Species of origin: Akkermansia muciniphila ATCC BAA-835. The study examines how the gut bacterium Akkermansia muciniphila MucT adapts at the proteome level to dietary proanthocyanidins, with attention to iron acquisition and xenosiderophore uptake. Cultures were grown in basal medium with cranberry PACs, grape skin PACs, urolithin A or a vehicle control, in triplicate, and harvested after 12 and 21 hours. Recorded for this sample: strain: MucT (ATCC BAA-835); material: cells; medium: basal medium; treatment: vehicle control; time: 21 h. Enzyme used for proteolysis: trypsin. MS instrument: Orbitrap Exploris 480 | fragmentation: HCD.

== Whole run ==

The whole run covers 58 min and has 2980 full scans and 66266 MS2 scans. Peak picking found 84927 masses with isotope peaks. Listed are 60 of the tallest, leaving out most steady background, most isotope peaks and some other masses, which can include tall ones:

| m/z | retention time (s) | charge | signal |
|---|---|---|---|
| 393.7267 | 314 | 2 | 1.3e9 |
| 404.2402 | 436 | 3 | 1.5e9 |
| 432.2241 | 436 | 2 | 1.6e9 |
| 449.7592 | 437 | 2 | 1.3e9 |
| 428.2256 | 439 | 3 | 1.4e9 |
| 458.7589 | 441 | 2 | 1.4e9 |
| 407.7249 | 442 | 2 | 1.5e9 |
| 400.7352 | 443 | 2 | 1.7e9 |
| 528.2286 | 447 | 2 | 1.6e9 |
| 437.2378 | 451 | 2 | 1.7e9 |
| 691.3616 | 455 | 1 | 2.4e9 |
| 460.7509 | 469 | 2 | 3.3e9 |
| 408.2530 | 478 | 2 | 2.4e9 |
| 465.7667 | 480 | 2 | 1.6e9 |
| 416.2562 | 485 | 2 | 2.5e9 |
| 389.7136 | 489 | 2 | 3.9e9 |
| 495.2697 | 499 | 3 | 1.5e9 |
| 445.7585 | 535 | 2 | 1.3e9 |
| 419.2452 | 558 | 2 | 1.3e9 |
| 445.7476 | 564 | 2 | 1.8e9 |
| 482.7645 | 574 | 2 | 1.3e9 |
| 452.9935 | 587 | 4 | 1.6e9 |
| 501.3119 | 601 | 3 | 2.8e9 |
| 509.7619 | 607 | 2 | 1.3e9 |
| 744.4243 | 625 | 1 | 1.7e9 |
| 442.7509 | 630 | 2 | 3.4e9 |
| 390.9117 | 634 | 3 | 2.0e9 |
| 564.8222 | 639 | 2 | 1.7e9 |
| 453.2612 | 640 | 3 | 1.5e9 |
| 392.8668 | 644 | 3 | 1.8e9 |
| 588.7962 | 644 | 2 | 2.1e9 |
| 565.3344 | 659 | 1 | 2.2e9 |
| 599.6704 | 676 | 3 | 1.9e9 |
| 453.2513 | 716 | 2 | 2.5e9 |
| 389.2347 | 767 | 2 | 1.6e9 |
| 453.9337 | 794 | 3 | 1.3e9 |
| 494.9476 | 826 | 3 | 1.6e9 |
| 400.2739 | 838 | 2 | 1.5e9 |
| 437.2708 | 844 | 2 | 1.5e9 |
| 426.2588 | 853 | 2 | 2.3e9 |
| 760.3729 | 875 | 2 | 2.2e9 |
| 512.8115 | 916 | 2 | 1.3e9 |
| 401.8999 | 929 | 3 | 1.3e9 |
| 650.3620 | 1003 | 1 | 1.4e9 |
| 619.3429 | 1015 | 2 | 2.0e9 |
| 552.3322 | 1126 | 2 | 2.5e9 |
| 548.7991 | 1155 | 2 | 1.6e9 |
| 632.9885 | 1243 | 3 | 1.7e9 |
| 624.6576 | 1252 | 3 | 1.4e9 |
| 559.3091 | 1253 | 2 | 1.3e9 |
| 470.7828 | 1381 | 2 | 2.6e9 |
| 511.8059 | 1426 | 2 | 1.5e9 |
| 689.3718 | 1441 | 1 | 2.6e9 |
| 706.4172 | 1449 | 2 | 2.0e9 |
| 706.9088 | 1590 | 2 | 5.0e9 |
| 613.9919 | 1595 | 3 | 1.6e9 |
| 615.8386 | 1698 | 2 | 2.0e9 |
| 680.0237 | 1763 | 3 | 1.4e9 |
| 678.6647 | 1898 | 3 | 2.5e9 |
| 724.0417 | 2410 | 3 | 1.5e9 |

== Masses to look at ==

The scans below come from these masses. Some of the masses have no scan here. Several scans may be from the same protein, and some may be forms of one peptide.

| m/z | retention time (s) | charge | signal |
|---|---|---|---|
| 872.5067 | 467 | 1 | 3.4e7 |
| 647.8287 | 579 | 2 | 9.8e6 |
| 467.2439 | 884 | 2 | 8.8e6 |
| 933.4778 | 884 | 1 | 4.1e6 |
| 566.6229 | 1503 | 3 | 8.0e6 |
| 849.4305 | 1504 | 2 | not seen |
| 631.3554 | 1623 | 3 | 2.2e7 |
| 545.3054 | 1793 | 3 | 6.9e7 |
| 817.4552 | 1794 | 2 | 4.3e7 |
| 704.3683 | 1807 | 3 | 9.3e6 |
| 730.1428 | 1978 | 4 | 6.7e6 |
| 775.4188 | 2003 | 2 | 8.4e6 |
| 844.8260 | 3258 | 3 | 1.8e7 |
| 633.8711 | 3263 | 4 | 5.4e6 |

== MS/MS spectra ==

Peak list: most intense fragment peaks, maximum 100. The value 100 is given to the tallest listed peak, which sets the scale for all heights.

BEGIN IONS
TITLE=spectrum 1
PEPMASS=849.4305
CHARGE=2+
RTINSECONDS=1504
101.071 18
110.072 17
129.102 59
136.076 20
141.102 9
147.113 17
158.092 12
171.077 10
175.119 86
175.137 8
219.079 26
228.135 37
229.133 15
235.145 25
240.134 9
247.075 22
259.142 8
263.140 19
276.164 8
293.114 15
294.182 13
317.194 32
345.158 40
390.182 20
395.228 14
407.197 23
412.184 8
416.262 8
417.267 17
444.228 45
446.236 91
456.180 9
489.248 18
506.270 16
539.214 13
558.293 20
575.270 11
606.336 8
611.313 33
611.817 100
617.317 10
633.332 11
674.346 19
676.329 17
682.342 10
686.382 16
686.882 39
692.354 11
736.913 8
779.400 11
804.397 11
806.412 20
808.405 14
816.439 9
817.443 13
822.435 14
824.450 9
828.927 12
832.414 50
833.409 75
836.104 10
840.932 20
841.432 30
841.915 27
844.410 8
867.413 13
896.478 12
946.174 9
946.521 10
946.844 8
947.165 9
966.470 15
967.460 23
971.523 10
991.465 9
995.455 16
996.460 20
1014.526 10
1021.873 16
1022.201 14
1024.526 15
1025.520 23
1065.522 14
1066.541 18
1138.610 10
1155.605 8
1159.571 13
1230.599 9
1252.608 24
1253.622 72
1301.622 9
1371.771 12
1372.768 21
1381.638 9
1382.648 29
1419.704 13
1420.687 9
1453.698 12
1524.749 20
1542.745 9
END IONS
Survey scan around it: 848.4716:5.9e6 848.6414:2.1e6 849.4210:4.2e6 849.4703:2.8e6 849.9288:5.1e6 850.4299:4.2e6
Explained peaks:
446.236	y4+
175.119	y1+
611.313	y10++
317.194	y3+
235.145	a2+
1252.608	b10+
136.076	imm(Y)
263.140	b2+
674.346	y6+
1024.526	b8+
229.133	y2-NH3+
966.470	y8+
1065.522	y9+
158.092	y1-NH3+
633.332	b5+
682.342	b11-H2O++
1381.638	b11+
Candidates, best first:
1. VYVDRVYEIDEAAR - 0.99

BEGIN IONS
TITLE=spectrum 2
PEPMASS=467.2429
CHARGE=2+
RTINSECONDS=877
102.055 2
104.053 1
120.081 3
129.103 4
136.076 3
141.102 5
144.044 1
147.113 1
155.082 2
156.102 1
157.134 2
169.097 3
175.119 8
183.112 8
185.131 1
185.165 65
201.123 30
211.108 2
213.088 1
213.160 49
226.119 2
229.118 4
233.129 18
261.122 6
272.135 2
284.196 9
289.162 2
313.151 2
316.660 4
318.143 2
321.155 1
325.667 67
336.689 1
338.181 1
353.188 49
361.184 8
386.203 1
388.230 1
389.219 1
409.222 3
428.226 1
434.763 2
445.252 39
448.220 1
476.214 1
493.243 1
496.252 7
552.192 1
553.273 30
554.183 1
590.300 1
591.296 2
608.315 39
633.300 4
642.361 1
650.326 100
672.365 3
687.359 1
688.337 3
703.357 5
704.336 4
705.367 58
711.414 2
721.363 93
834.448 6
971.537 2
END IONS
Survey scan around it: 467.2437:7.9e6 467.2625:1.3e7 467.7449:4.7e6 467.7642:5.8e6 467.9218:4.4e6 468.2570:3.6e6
Explained peaks:
705.367	y6+
353.188	y6++
608.315	y5+
445.252	y4+
201.123	a2+
175.119	y1+
229.118	b2+
688.337	y6-NH3+
136.076	imm(Y)
211.108	b2-H2O+
102.055	a1+
318.143	int. PYG
289.162	y2+
272.135	y2-NH3+
388.230	y3+
428.226	y4-NH3+
Candidates, best first:
1. EVPYGVNR - 0.99
Probable co-eluting peptide: VIAPGSAYR, 2+, precursor 467.26. Ions: b2+ 213.160, b3+ 284.196, y2+ 338.181, y3+ 409.222, y4+ 496.252, y5+ 553.273, y6+ 650.326, y7+ 721.363, y8+ 834.448

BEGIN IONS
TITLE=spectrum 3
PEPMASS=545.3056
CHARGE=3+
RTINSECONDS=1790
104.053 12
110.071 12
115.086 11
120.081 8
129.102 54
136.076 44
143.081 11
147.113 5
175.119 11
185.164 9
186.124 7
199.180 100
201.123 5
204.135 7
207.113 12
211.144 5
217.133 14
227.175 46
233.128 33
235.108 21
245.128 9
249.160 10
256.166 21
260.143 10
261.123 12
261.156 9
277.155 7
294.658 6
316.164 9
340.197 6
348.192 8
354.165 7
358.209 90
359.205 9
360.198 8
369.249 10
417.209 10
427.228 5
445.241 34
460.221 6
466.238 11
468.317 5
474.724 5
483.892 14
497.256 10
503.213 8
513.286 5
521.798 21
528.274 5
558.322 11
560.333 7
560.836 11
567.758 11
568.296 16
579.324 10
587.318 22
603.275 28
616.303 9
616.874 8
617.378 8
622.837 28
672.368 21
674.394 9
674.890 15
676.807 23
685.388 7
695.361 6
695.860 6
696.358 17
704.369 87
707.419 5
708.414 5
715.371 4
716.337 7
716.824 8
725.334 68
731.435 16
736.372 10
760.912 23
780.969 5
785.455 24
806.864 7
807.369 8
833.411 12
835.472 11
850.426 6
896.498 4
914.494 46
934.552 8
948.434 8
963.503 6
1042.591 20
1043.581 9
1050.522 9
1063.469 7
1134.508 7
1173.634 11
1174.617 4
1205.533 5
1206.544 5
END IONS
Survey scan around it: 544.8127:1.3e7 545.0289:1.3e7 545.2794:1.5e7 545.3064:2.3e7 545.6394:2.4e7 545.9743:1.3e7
Explained peaks:
199.180	a2+
358.209	y4+
704.369	y13++
129.102	y1-H2O+
227.175	b2+
914.494	y9+
136.076	imm(Y)
445.241	y5+
622.837	y12++
785.455	y8+
760.912	y14++
587.318	y11++
521.798	y10++
235.108	int. YA
672.368	y7+
1042.591	y10+
207.113	int. YA-CO
104.053	imm(M)
1173.634	y11+
558.322	y6+
260.143	int. MK
249.160	int. LY-CO
261.156	y3+
348.192	int. LYA
204.135	y2+
186.124	y2-H2O+
277.155	int. LY
460.221	int. AMKE
695.860	y13-NH3++
340.197	y4-H2O+
695.361	y13-H2O++
427.228	y5-H2O+
147.113	y1+
513.286	y10-NH3++
201.123	int. LS
Candidates, best first:
1. ILYAMKELNLSPGGK - 0.99
Probable co-eluting peptide: AALLVPYPFAADDHQAHNAR, 4+, precursor 545.03. Ions: b2+ 143.081, y1+ 175.119, b3+ 256.166, y3+ 360.198, b4+ 369.249, b5+ 468.317, y4+ 497.256, y5+ 568.296, y6+ 696.358, y7+ 833.411, y8+ 948.434, y9+ 1063.469, y10+ 1134.508, y11+ 1205.533

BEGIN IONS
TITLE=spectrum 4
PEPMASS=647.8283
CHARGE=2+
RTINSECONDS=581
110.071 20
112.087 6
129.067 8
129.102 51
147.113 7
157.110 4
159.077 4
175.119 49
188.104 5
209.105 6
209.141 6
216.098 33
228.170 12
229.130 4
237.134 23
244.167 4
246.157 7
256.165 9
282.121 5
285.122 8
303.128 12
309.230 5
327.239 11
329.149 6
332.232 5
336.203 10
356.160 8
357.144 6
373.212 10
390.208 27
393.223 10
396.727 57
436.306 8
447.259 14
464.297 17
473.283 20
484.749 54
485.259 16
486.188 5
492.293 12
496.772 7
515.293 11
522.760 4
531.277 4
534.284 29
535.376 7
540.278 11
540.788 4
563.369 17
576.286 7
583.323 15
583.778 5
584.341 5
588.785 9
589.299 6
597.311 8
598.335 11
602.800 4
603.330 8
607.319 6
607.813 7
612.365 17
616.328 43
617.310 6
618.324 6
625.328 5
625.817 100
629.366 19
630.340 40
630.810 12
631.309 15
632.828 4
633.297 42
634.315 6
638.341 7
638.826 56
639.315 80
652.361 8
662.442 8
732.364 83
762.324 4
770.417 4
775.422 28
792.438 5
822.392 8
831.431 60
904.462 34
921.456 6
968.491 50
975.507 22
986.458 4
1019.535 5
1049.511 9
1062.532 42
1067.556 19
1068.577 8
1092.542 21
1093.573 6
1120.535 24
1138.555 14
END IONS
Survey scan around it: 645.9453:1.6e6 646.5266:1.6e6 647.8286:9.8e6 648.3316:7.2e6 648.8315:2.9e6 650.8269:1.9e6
Explained peaks:
639.315	parent-NH3++
396.727	y6++
638.826	parent-H2O++
175.119	y1+
1062.532	y9-NH3+
904.462	y7-NH3+
216.098	b2+
775.422	y6-NH3+
1120.535	b10+
975.507	y8-NH3+
1092.542	a10+
473.283	y4+
612.365	y5-NH3+
303.128	b3+
540.278	y9++
1049.511	b9+
588.785	y10-NH3++
597.311	y10++
356.160	b4-H2O+
285.122	b3-H2O+
496.772	y8++
246.157	y2+
921.456	b8+
112.087	imm(R-NH3)
357.144	b4-NH3+
486.188	b5-NH3+
188.104	a2+
792.438	y6+
531.277	y9-H2O++
157.110	y1-H2O+
229.130	y2-NH3+
Candidates, best first:
1. TNSAEYRVQAR - 0.99
Probable co-eluting peptide: VKVHVVGADGTGR, 2+, precursor 647.87. Ions: b2+ 228.170, b3+ 327.239, y4+ 390.208, b4+ 464.297, b5+ 563.369, y7+ 633.297, y8+ 732.364, y9+ 831.431, y10+ 968.491, y11+ 1067.556

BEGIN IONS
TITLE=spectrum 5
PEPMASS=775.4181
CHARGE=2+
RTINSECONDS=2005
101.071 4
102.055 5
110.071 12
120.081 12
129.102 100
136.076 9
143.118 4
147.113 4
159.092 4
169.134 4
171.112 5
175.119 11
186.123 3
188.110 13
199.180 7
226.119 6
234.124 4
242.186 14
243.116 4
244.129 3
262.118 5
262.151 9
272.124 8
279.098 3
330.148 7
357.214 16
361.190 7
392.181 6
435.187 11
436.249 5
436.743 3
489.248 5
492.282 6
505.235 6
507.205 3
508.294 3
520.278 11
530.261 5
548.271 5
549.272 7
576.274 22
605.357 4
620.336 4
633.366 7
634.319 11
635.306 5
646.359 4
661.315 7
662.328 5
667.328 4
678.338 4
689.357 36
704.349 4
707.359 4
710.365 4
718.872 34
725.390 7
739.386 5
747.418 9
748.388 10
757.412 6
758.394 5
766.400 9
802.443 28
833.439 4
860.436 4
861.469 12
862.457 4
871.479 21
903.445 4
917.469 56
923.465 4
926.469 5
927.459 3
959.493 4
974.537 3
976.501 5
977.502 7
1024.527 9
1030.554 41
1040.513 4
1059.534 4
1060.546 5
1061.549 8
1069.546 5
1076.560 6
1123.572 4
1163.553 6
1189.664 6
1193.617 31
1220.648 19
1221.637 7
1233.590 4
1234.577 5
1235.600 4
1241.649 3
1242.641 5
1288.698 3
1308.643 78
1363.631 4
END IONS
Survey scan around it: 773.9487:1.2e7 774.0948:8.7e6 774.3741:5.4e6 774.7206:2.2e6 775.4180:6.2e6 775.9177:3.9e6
Explained peaks:
1308.643	y11+
917.469	y8+
1030.554	y9+
689.357	y6+
718.872	y12++
1193.617	y10+
802.443	y7+
576.274	y5+
357.214	b3+
242.186	b2+
861.469	b7+
520.278	b4+
175.119	y1+
748.388	b6+
262.151	y2+
136.076	imm(Y)
633.366	b5+
392.181	int. DYL
492.282	a4+
505.235	y4+
102.055	imm(E)
710.365	y12-NH3++
279.098	int. DY
507.205	int. DYLD
244.129	int. KD
Candidates, best first:
1. IKDYLDILANESR - 0.99

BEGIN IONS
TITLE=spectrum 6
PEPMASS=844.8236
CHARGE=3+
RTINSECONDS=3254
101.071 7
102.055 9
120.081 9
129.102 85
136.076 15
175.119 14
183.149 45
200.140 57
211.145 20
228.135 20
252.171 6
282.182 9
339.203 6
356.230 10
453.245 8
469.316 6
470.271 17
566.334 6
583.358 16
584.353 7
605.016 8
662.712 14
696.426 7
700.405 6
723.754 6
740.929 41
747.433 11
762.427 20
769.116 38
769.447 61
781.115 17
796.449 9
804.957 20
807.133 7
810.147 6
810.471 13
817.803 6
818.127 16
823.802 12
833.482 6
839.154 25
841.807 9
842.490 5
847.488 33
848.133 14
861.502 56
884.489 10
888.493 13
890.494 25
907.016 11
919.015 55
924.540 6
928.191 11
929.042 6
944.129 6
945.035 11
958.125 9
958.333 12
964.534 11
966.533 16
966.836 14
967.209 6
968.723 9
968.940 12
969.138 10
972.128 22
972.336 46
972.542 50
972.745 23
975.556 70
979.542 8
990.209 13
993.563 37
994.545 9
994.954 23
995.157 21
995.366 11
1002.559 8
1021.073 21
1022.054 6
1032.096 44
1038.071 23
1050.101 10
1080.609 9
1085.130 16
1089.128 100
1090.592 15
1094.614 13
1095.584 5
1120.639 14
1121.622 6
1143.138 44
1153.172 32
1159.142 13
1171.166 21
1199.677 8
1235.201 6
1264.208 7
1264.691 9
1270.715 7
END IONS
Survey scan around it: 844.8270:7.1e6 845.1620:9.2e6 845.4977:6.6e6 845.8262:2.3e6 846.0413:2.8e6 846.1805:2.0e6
Explained peaks:
1089.128	y19++
975.556	y17++
769.447	y20+++ iso1
200.140	a2+
861.502	y15++
919.015	y16++
1032.096	y18++
740.929	y13++
769.116	y20+++
1153.172	y20++
839.154	parent-NH3+++
1171.166	b21-NH3++
228.135	b2+
804.957	y14++
470.271	b4+
583.358	b5+
175.119	y1+
1050.101	b19-NH3++
356.230	b3+
1080.609	y19-NH3++
102.055	imm(E)
796.449	b14++
453.245	b4-NH3+
101.071	imm(Q)
339.203	b3-NH3+
924.540	b8+
469.316	int. IKNL
566.334	b5-NH3+
Candidates, best first:
1. NIKNLLDLQPEEAIAAILRLER - 0.90

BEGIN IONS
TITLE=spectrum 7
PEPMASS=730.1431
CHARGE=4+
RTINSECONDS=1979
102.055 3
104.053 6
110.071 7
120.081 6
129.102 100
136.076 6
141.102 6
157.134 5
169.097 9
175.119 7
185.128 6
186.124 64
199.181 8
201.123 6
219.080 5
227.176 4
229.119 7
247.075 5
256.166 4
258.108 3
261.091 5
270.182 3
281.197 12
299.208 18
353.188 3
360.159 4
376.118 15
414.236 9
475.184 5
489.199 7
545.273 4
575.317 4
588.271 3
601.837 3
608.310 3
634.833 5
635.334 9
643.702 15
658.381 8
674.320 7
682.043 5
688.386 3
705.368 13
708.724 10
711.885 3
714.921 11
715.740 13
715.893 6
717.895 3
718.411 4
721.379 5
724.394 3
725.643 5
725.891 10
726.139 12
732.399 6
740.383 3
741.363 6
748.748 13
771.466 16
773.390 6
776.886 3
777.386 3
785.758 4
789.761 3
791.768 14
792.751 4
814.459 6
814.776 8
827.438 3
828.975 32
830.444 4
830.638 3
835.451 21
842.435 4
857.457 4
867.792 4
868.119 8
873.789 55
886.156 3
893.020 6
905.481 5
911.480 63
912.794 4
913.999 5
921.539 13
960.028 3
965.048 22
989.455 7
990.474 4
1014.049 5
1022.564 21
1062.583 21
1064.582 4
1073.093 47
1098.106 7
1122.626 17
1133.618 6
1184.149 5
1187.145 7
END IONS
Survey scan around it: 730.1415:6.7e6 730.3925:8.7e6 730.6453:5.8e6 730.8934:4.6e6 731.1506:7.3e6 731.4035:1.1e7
Against scan 2, this peptide measures about 1984.07 Da heavier. Recurring here: that scan's y1+, y5+, y6+ and y6++.
Explained peaks:
186.124	b2+
911.480	y24+++
873.789	y23+++
1073.093	y19++
828.975	y14++
965.048	y17++
1022.564	y18++
835.451	y22+++
299.208	b3+
1122.626	y20++
771.466	y13++
376.118	int. DME
643.702	y17+++
791.768	y21+++
748.748	y20+++
705.368	y6+
921.539	y16++
715.740	y19+++
726.139	parent-NH3++++ iso1
281.197	b3-H2O+
714.921	y12++
725.891	parent-NH3++++
414.236	b4+
169.097	b2-NH3+
199.181	int. LL-CO
658.381	y11++
229.119	int. ID
1187.145	y21++
989.455	b9+
175.119	y1+
1098.106	b20-H2O++
489.199	int. IDME
674.320	b6+
136.076	imm(Y)
141.102	b3-H2O++
104.053	imm(M)
773.390	b7+
893.020	y15++
201.123	int. VT
682.043	y18+++
247.075	int. DM
261.091	int. ME
475.184	int. DMEV
725.643	parent-H2O++++
219.080	int. DM-CO
1014.049	y18-NH3++
1064.582	y19-NH3++
545.273	b5+
360.159	int. IDM
227.176	int. LL
102.055	imm(E)
608.310	y5+
601.837	y10++
353.188	y6++
Candidates, best first:
1. GKIDMEVTDSGKDLLIIREVPYGVNR - 0.99

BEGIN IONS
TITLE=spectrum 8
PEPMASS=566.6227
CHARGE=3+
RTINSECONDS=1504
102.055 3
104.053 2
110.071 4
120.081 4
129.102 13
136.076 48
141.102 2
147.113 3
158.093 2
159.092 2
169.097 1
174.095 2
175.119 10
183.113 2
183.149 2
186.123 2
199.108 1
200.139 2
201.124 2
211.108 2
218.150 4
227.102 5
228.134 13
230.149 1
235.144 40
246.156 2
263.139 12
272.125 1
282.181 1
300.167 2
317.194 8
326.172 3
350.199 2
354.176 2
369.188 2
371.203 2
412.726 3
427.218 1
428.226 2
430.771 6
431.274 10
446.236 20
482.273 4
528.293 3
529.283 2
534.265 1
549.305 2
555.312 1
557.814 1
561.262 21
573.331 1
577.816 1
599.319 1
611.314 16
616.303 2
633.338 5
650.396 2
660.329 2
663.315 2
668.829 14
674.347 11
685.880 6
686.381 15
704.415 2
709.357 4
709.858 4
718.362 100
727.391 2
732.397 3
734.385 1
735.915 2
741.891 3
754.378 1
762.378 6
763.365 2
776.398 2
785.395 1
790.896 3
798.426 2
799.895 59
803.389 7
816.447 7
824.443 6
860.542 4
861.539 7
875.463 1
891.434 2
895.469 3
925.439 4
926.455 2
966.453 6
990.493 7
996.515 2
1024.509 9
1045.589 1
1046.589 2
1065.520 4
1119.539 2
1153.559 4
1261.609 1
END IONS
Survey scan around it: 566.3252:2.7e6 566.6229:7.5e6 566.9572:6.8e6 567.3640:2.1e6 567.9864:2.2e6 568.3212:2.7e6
Same neutral mass as scan 1, in a different charge state and at about the same time. Recurring here: that scan's b8+, y1+, y3+, y4+, y6+, y8+, y9+ and y10++.
Explained peaks:
718.362	y12++
799.895	y13++
136.076	imm(Y)
235.144	a2+
561.262	y5+
446.236	y4+
611.314	y10++
668.829	y11++
263.139	b2+
674.347	y6+
175.119	y1+
1024.509	b8+
317.194	y3+
803.389	y7+
762.378	b13++
966.453	y8+
633.338	b5+
1065.520	y9+
709.858	y12-H2O++ iso1
709.357	y12-H2O++
732.397	b6+
102.055	imm(E)
895.469	b7+
790.896	y13-H2O++
158.093	y1-NH3+
371.203	int. VDR
428.226	y4-H2O+
246.156	y2+
996.515	a8+
300.167	y3-NH3+
616.303	b5-NH3+
534.265	int. YVDR
272.125	int. EAA
Candidates, best first:
1. VYVDRVYEIDEAAR - 0.99

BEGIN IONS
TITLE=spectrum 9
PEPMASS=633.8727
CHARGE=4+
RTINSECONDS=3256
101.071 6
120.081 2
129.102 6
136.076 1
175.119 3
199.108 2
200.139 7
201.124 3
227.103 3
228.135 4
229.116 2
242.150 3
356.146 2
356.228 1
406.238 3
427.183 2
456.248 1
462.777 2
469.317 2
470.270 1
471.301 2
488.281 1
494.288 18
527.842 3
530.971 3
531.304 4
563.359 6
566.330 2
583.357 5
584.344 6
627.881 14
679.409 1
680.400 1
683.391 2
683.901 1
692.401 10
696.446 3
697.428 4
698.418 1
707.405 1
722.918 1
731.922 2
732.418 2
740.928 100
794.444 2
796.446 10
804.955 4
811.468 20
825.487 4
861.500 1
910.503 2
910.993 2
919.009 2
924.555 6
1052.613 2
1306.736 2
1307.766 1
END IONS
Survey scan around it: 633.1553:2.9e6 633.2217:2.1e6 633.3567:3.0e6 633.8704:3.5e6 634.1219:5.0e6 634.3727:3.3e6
The same neutral mass as scan 6, at another charge and at about the same time. Recurring here: that scan's b5+, b8+, b14++, y1+, y13++, y14++, y15++ and y16++.
Explained peaks:
740.928	y13++
811.468	b7+
494.288	y13+++
627.881	y11++
796.446	b14++
692.401	y12++
200.139	a2+
563.359	y10++
924.555	b8+
101.071	imm(Q)
583.357	b5+
804.955	y14++
228.135	b2+
175.119	y1+
406.238	b7++
201.124	int. LD-CO
227.103	int. PE
527.842	y9++
696.446	b6+
242.150	int. LQ
471.301	y8++
910.503	y16-NH3++
919.009	y16++
732.418	y13-NH3++
199.108	int. PE-CO
229.116	int. LD
1052.613	b9+
427.183	int. PEEA
356.146	int. PEE
469.317	int. IKNL
462.777	b8++
794.444	b7-NH3+
683.391	y12-H2O++
566.330	b5-NH3+
731.922	y13-H2O++
470.270	b4+
861.500	y15++
456.248	int. NLLD
679.409	b6-NH3+
356.228	b3+
Candidates, best first:
1. NIKNLLDLQPEEAIAAILRLER - 0.99

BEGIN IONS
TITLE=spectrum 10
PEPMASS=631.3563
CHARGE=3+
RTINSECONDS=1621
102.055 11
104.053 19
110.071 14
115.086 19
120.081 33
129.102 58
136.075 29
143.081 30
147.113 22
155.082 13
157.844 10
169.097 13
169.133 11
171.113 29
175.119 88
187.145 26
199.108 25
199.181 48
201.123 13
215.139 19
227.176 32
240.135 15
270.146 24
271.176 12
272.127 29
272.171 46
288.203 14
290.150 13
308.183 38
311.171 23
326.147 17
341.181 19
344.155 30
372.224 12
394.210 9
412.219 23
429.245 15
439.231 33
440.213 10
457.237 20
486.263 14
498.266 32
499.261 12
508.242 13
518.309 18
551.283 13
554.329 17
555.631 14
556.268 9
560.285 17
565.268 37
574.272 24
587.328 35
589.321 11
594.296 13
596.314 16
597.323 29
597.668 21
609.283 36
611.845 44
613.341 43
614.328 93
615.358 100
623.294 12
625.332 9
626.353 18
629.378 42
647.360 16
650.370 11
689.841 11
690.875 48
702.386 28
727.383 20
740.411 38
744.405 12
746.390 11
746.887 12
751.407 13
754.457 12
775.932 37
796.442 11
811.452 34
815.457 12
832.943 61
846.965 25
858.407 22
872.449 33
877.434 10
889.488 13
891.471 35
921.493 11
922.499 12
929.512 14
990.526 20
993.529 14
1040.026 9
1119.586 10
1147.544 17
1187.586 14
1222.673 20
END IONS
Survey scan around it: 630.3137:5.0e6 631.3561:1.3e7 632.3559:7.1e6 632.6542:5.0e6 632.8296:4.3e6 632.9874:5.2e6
Explained peaks:
615.358	y6+
175.119	y1+
832.943	y15++
199.181	a2+
308.183	y6++
227.176	b2+
136.075	imm(Y)
702.386	y7+
412.219	int. NLSP
104.053	imm(M)
518.309	y5+
555.631	y15+++
929.512	y9+
889.488	y16++
751.407	y14++
744.405	b14++
815.457	y8+
372.224	b3-H2O+
102.055	imm(E)
650.370	y12++
Candidates, best first:
1. ILYAMKELNLSPGGKTR with an M+1 precursor - 0.99

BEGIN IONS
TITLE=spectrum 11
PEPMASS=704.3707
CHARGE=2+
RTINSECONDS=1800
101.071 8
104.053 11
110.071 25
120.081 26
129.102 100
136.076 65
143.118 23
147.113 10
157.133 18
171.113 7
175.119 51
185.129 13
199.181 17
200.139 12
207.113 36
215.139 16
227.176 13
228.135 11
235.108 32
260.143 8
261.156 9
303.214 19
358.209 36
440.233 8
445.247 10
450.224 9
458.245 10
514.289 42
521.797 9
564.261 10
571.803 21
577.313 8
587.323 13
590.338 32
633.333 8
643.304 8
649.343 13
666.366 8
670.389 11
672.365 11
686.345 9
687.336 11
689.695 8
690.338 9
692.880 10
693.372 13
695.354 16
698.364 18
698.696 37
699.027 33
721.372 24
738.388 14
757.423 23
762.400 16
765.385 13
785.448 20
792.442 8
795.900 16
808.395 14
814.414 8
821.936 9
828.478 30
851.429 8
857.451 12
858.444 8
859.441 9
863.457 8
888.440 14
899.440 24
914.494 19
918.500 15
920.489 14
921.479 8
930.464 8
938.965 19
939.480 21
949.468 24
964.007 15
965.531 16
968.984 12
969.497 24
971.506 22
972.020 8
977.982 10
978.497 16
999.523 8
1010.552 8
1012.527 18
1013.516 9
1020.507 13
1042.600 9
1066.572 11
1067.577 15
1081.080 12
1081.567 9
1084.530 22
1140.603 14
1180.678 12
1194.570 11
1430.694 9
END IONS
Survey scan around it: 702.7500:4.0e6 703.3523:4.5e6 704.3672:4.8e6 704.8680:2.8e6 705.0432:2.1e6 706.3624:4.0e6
Compared with scan 3, the neutral mass is about 226.17 Da lighter. Recurring here: that scan's y4+, y5+, y7+, y8+, y9+, y10+, y10++ and y11++.
Explained peaks:
129.102	y1-H2O+
136.076	imm(Y)
207.113	a2+
358.209	y4+
235.108	b2+
785.448	y8+
914.494	y9+
695.354	parent-H2O++
587.323	y11++
104.053	imm(M)
672.365	y7+
147.113	y1+
445.247	y5+
1042.600	y10+
261.156	y3+
521.797	y10++
Candidates, best first:
1. YAMKELNLSPGGK - 0.98

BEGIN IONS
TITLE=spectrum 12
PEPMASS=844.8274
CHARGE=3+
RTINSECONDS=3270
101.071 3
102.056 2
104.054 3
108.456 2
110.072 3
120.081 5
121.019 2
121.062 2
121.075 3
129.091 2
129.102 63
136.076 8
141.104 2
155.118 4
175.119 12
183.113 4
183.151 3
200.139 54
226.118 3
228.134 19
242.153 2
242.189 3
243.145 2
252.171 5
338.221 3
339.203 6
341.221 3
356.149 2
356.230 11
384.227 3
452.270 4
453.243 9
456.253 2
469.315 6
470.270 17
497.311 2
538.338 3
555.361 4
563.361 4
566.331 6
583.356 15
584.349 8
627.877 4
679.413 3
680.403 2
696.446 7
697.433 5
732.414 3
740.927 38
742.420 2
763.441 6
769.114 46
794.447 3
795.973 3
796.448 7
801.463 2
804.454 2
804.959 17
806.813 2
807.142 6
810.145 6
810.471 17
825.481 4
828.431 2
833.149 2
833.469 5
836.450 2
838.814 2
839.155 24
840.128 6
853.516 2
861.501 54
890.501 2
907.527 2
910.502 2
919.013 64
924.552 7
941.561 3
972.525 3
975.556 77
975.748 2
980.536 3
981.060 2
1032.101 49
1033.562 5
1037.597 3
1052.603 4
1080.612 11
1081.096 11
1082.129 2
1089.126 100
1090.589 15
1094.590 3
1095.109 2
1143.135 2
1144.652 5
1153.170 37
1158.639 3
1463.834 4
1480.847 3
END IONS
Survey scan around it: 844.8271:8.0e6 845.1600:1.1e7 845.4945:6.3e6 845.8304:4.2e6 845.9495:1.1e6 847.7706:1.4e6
The same neutral mass as scan 9, at another charge and at about the same time. The peaks in common include scan 9's b14++, y1+, y10++, y11++, y13++, y14++, y15++ and y16++.
Explained peaks:
1089.126	y19++
975.556	y17++
919.013	y16++
861.501	y15++
200.139	a2+
1032.101	y18++
769.114	y20+++
740.927	y13++
1153.170	y20++
839.155	parent-NH3+++
228.134	b2+
470.270	b4+
804.959	y14++
583.356	b5+
175.119	y1+
356.230	b3+
1080.612	y19-NH3++
453.243	b4-NH3+
924.552	b8+
796.448	b14++
696.446	b6+
339.203	b3-NH3+
566.331	b5-NH3+
469.315	int. IKNL
1144.652	y20-NH3++
1052.603	b9+
1463.834	y13-NH3+
563.361	y10++
555.361	a5+
627.877	y11++
1480.847	y13+
101.071	imm(Q)
226.118	int. QP
679.413	b6-NH3+
794.447	b7-NH3+
341.221	int. NLL
338.221	b3-H2O+
732.414	y13-NH3++
907.527	b8-NH3+
243.145	int. KN
910.502	y16-NH3++
356.149	int. PEE
102.056	imm(E)
853.516	y7-NH3+
242.153	int. LQ
806.813	y21+++
838.814	parent-H2O+++
Candidates, best first:
1. NIKNLLDLQPEEAIAAILRLER - 0.99

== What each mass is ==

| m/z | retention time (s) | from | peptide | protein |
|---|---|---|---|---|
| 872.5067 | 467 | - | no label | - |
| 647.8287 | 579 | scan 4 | TNSAEYRVQAR | DNA topoisomerase (ATP-hydrolyzing) (B2URM6) |
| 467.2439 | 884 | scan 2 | EVPYGVNR | DNA topoisomerase (ATP-hydrolyzing) (B2URM6) |
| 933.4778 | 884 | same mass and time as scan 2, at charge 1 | EVPYGVNR | DNA topoisomerase (ATP-hydrolyzing) (B2URM6) |
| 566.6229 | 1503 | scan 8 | VYVDRVYEIDEAAR | DNA topoisomerase (ATP-hydrolyzing) (B2URM6) |
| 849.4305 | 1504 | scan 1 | VYVDRVYEIDEAAR | DNA topoisomerase (ATP-hydrolyzing) (B2URM6) |
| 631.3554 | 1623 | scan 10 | ILYAMKELNLSPGGKTR with an M+1 precursor | DNA topoisomerase (ATP-hydrolyzing) (B2URM6) |
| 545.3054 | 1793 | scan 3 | ILYAMKELNLSPGGK | DNA topoisomerase (ATP-hydrolyzing) (B2URM6) |
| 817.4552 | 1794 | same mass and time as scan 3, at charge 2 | ILYAMKELNLSPGGK | DNA topoisomerase (ATP-hydrolyzing) (B2URM6) |
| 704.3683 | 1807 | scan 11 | YAMKELNLSPGGK | DNA topoisomerase (ATP-hydrolyzing) (B2URM6) |
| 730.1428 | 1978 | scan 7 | GKIDMEVTDSGKDLLIIREVPYGVNR | DNA topoisomerase (ATP-hydrolyzing) (B2URM6) |
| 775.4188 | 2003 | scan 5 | IKDYLDILANESR | DNA topoisomerase (ATP-hydrolyzing) (B2URM6) |
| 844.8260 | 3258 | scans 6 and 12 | NIKNLLDLQPEEAIAAILRLER | DNA topoisomerase (ATP-hydrolyzing) (B2URM6) |
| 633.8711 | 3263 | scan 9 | NIKNLLDLQPEEAIAAILRLER | DNA topoisomerase (ATP-hydrolyzing) (B2URM6) |

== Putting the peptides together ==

- Scans 1, 2, 3, 4, 5, 6, 7, 8, 9, 10, 11 and 12: 9 peptides of DNA topoisomerase (ATP-hydrolyzing) (Amuc_1286, B2URM6). These scans cover residues 46-62, 242-267, 471-483, 538-548, 591-604 and 610-631 of its 873 residues.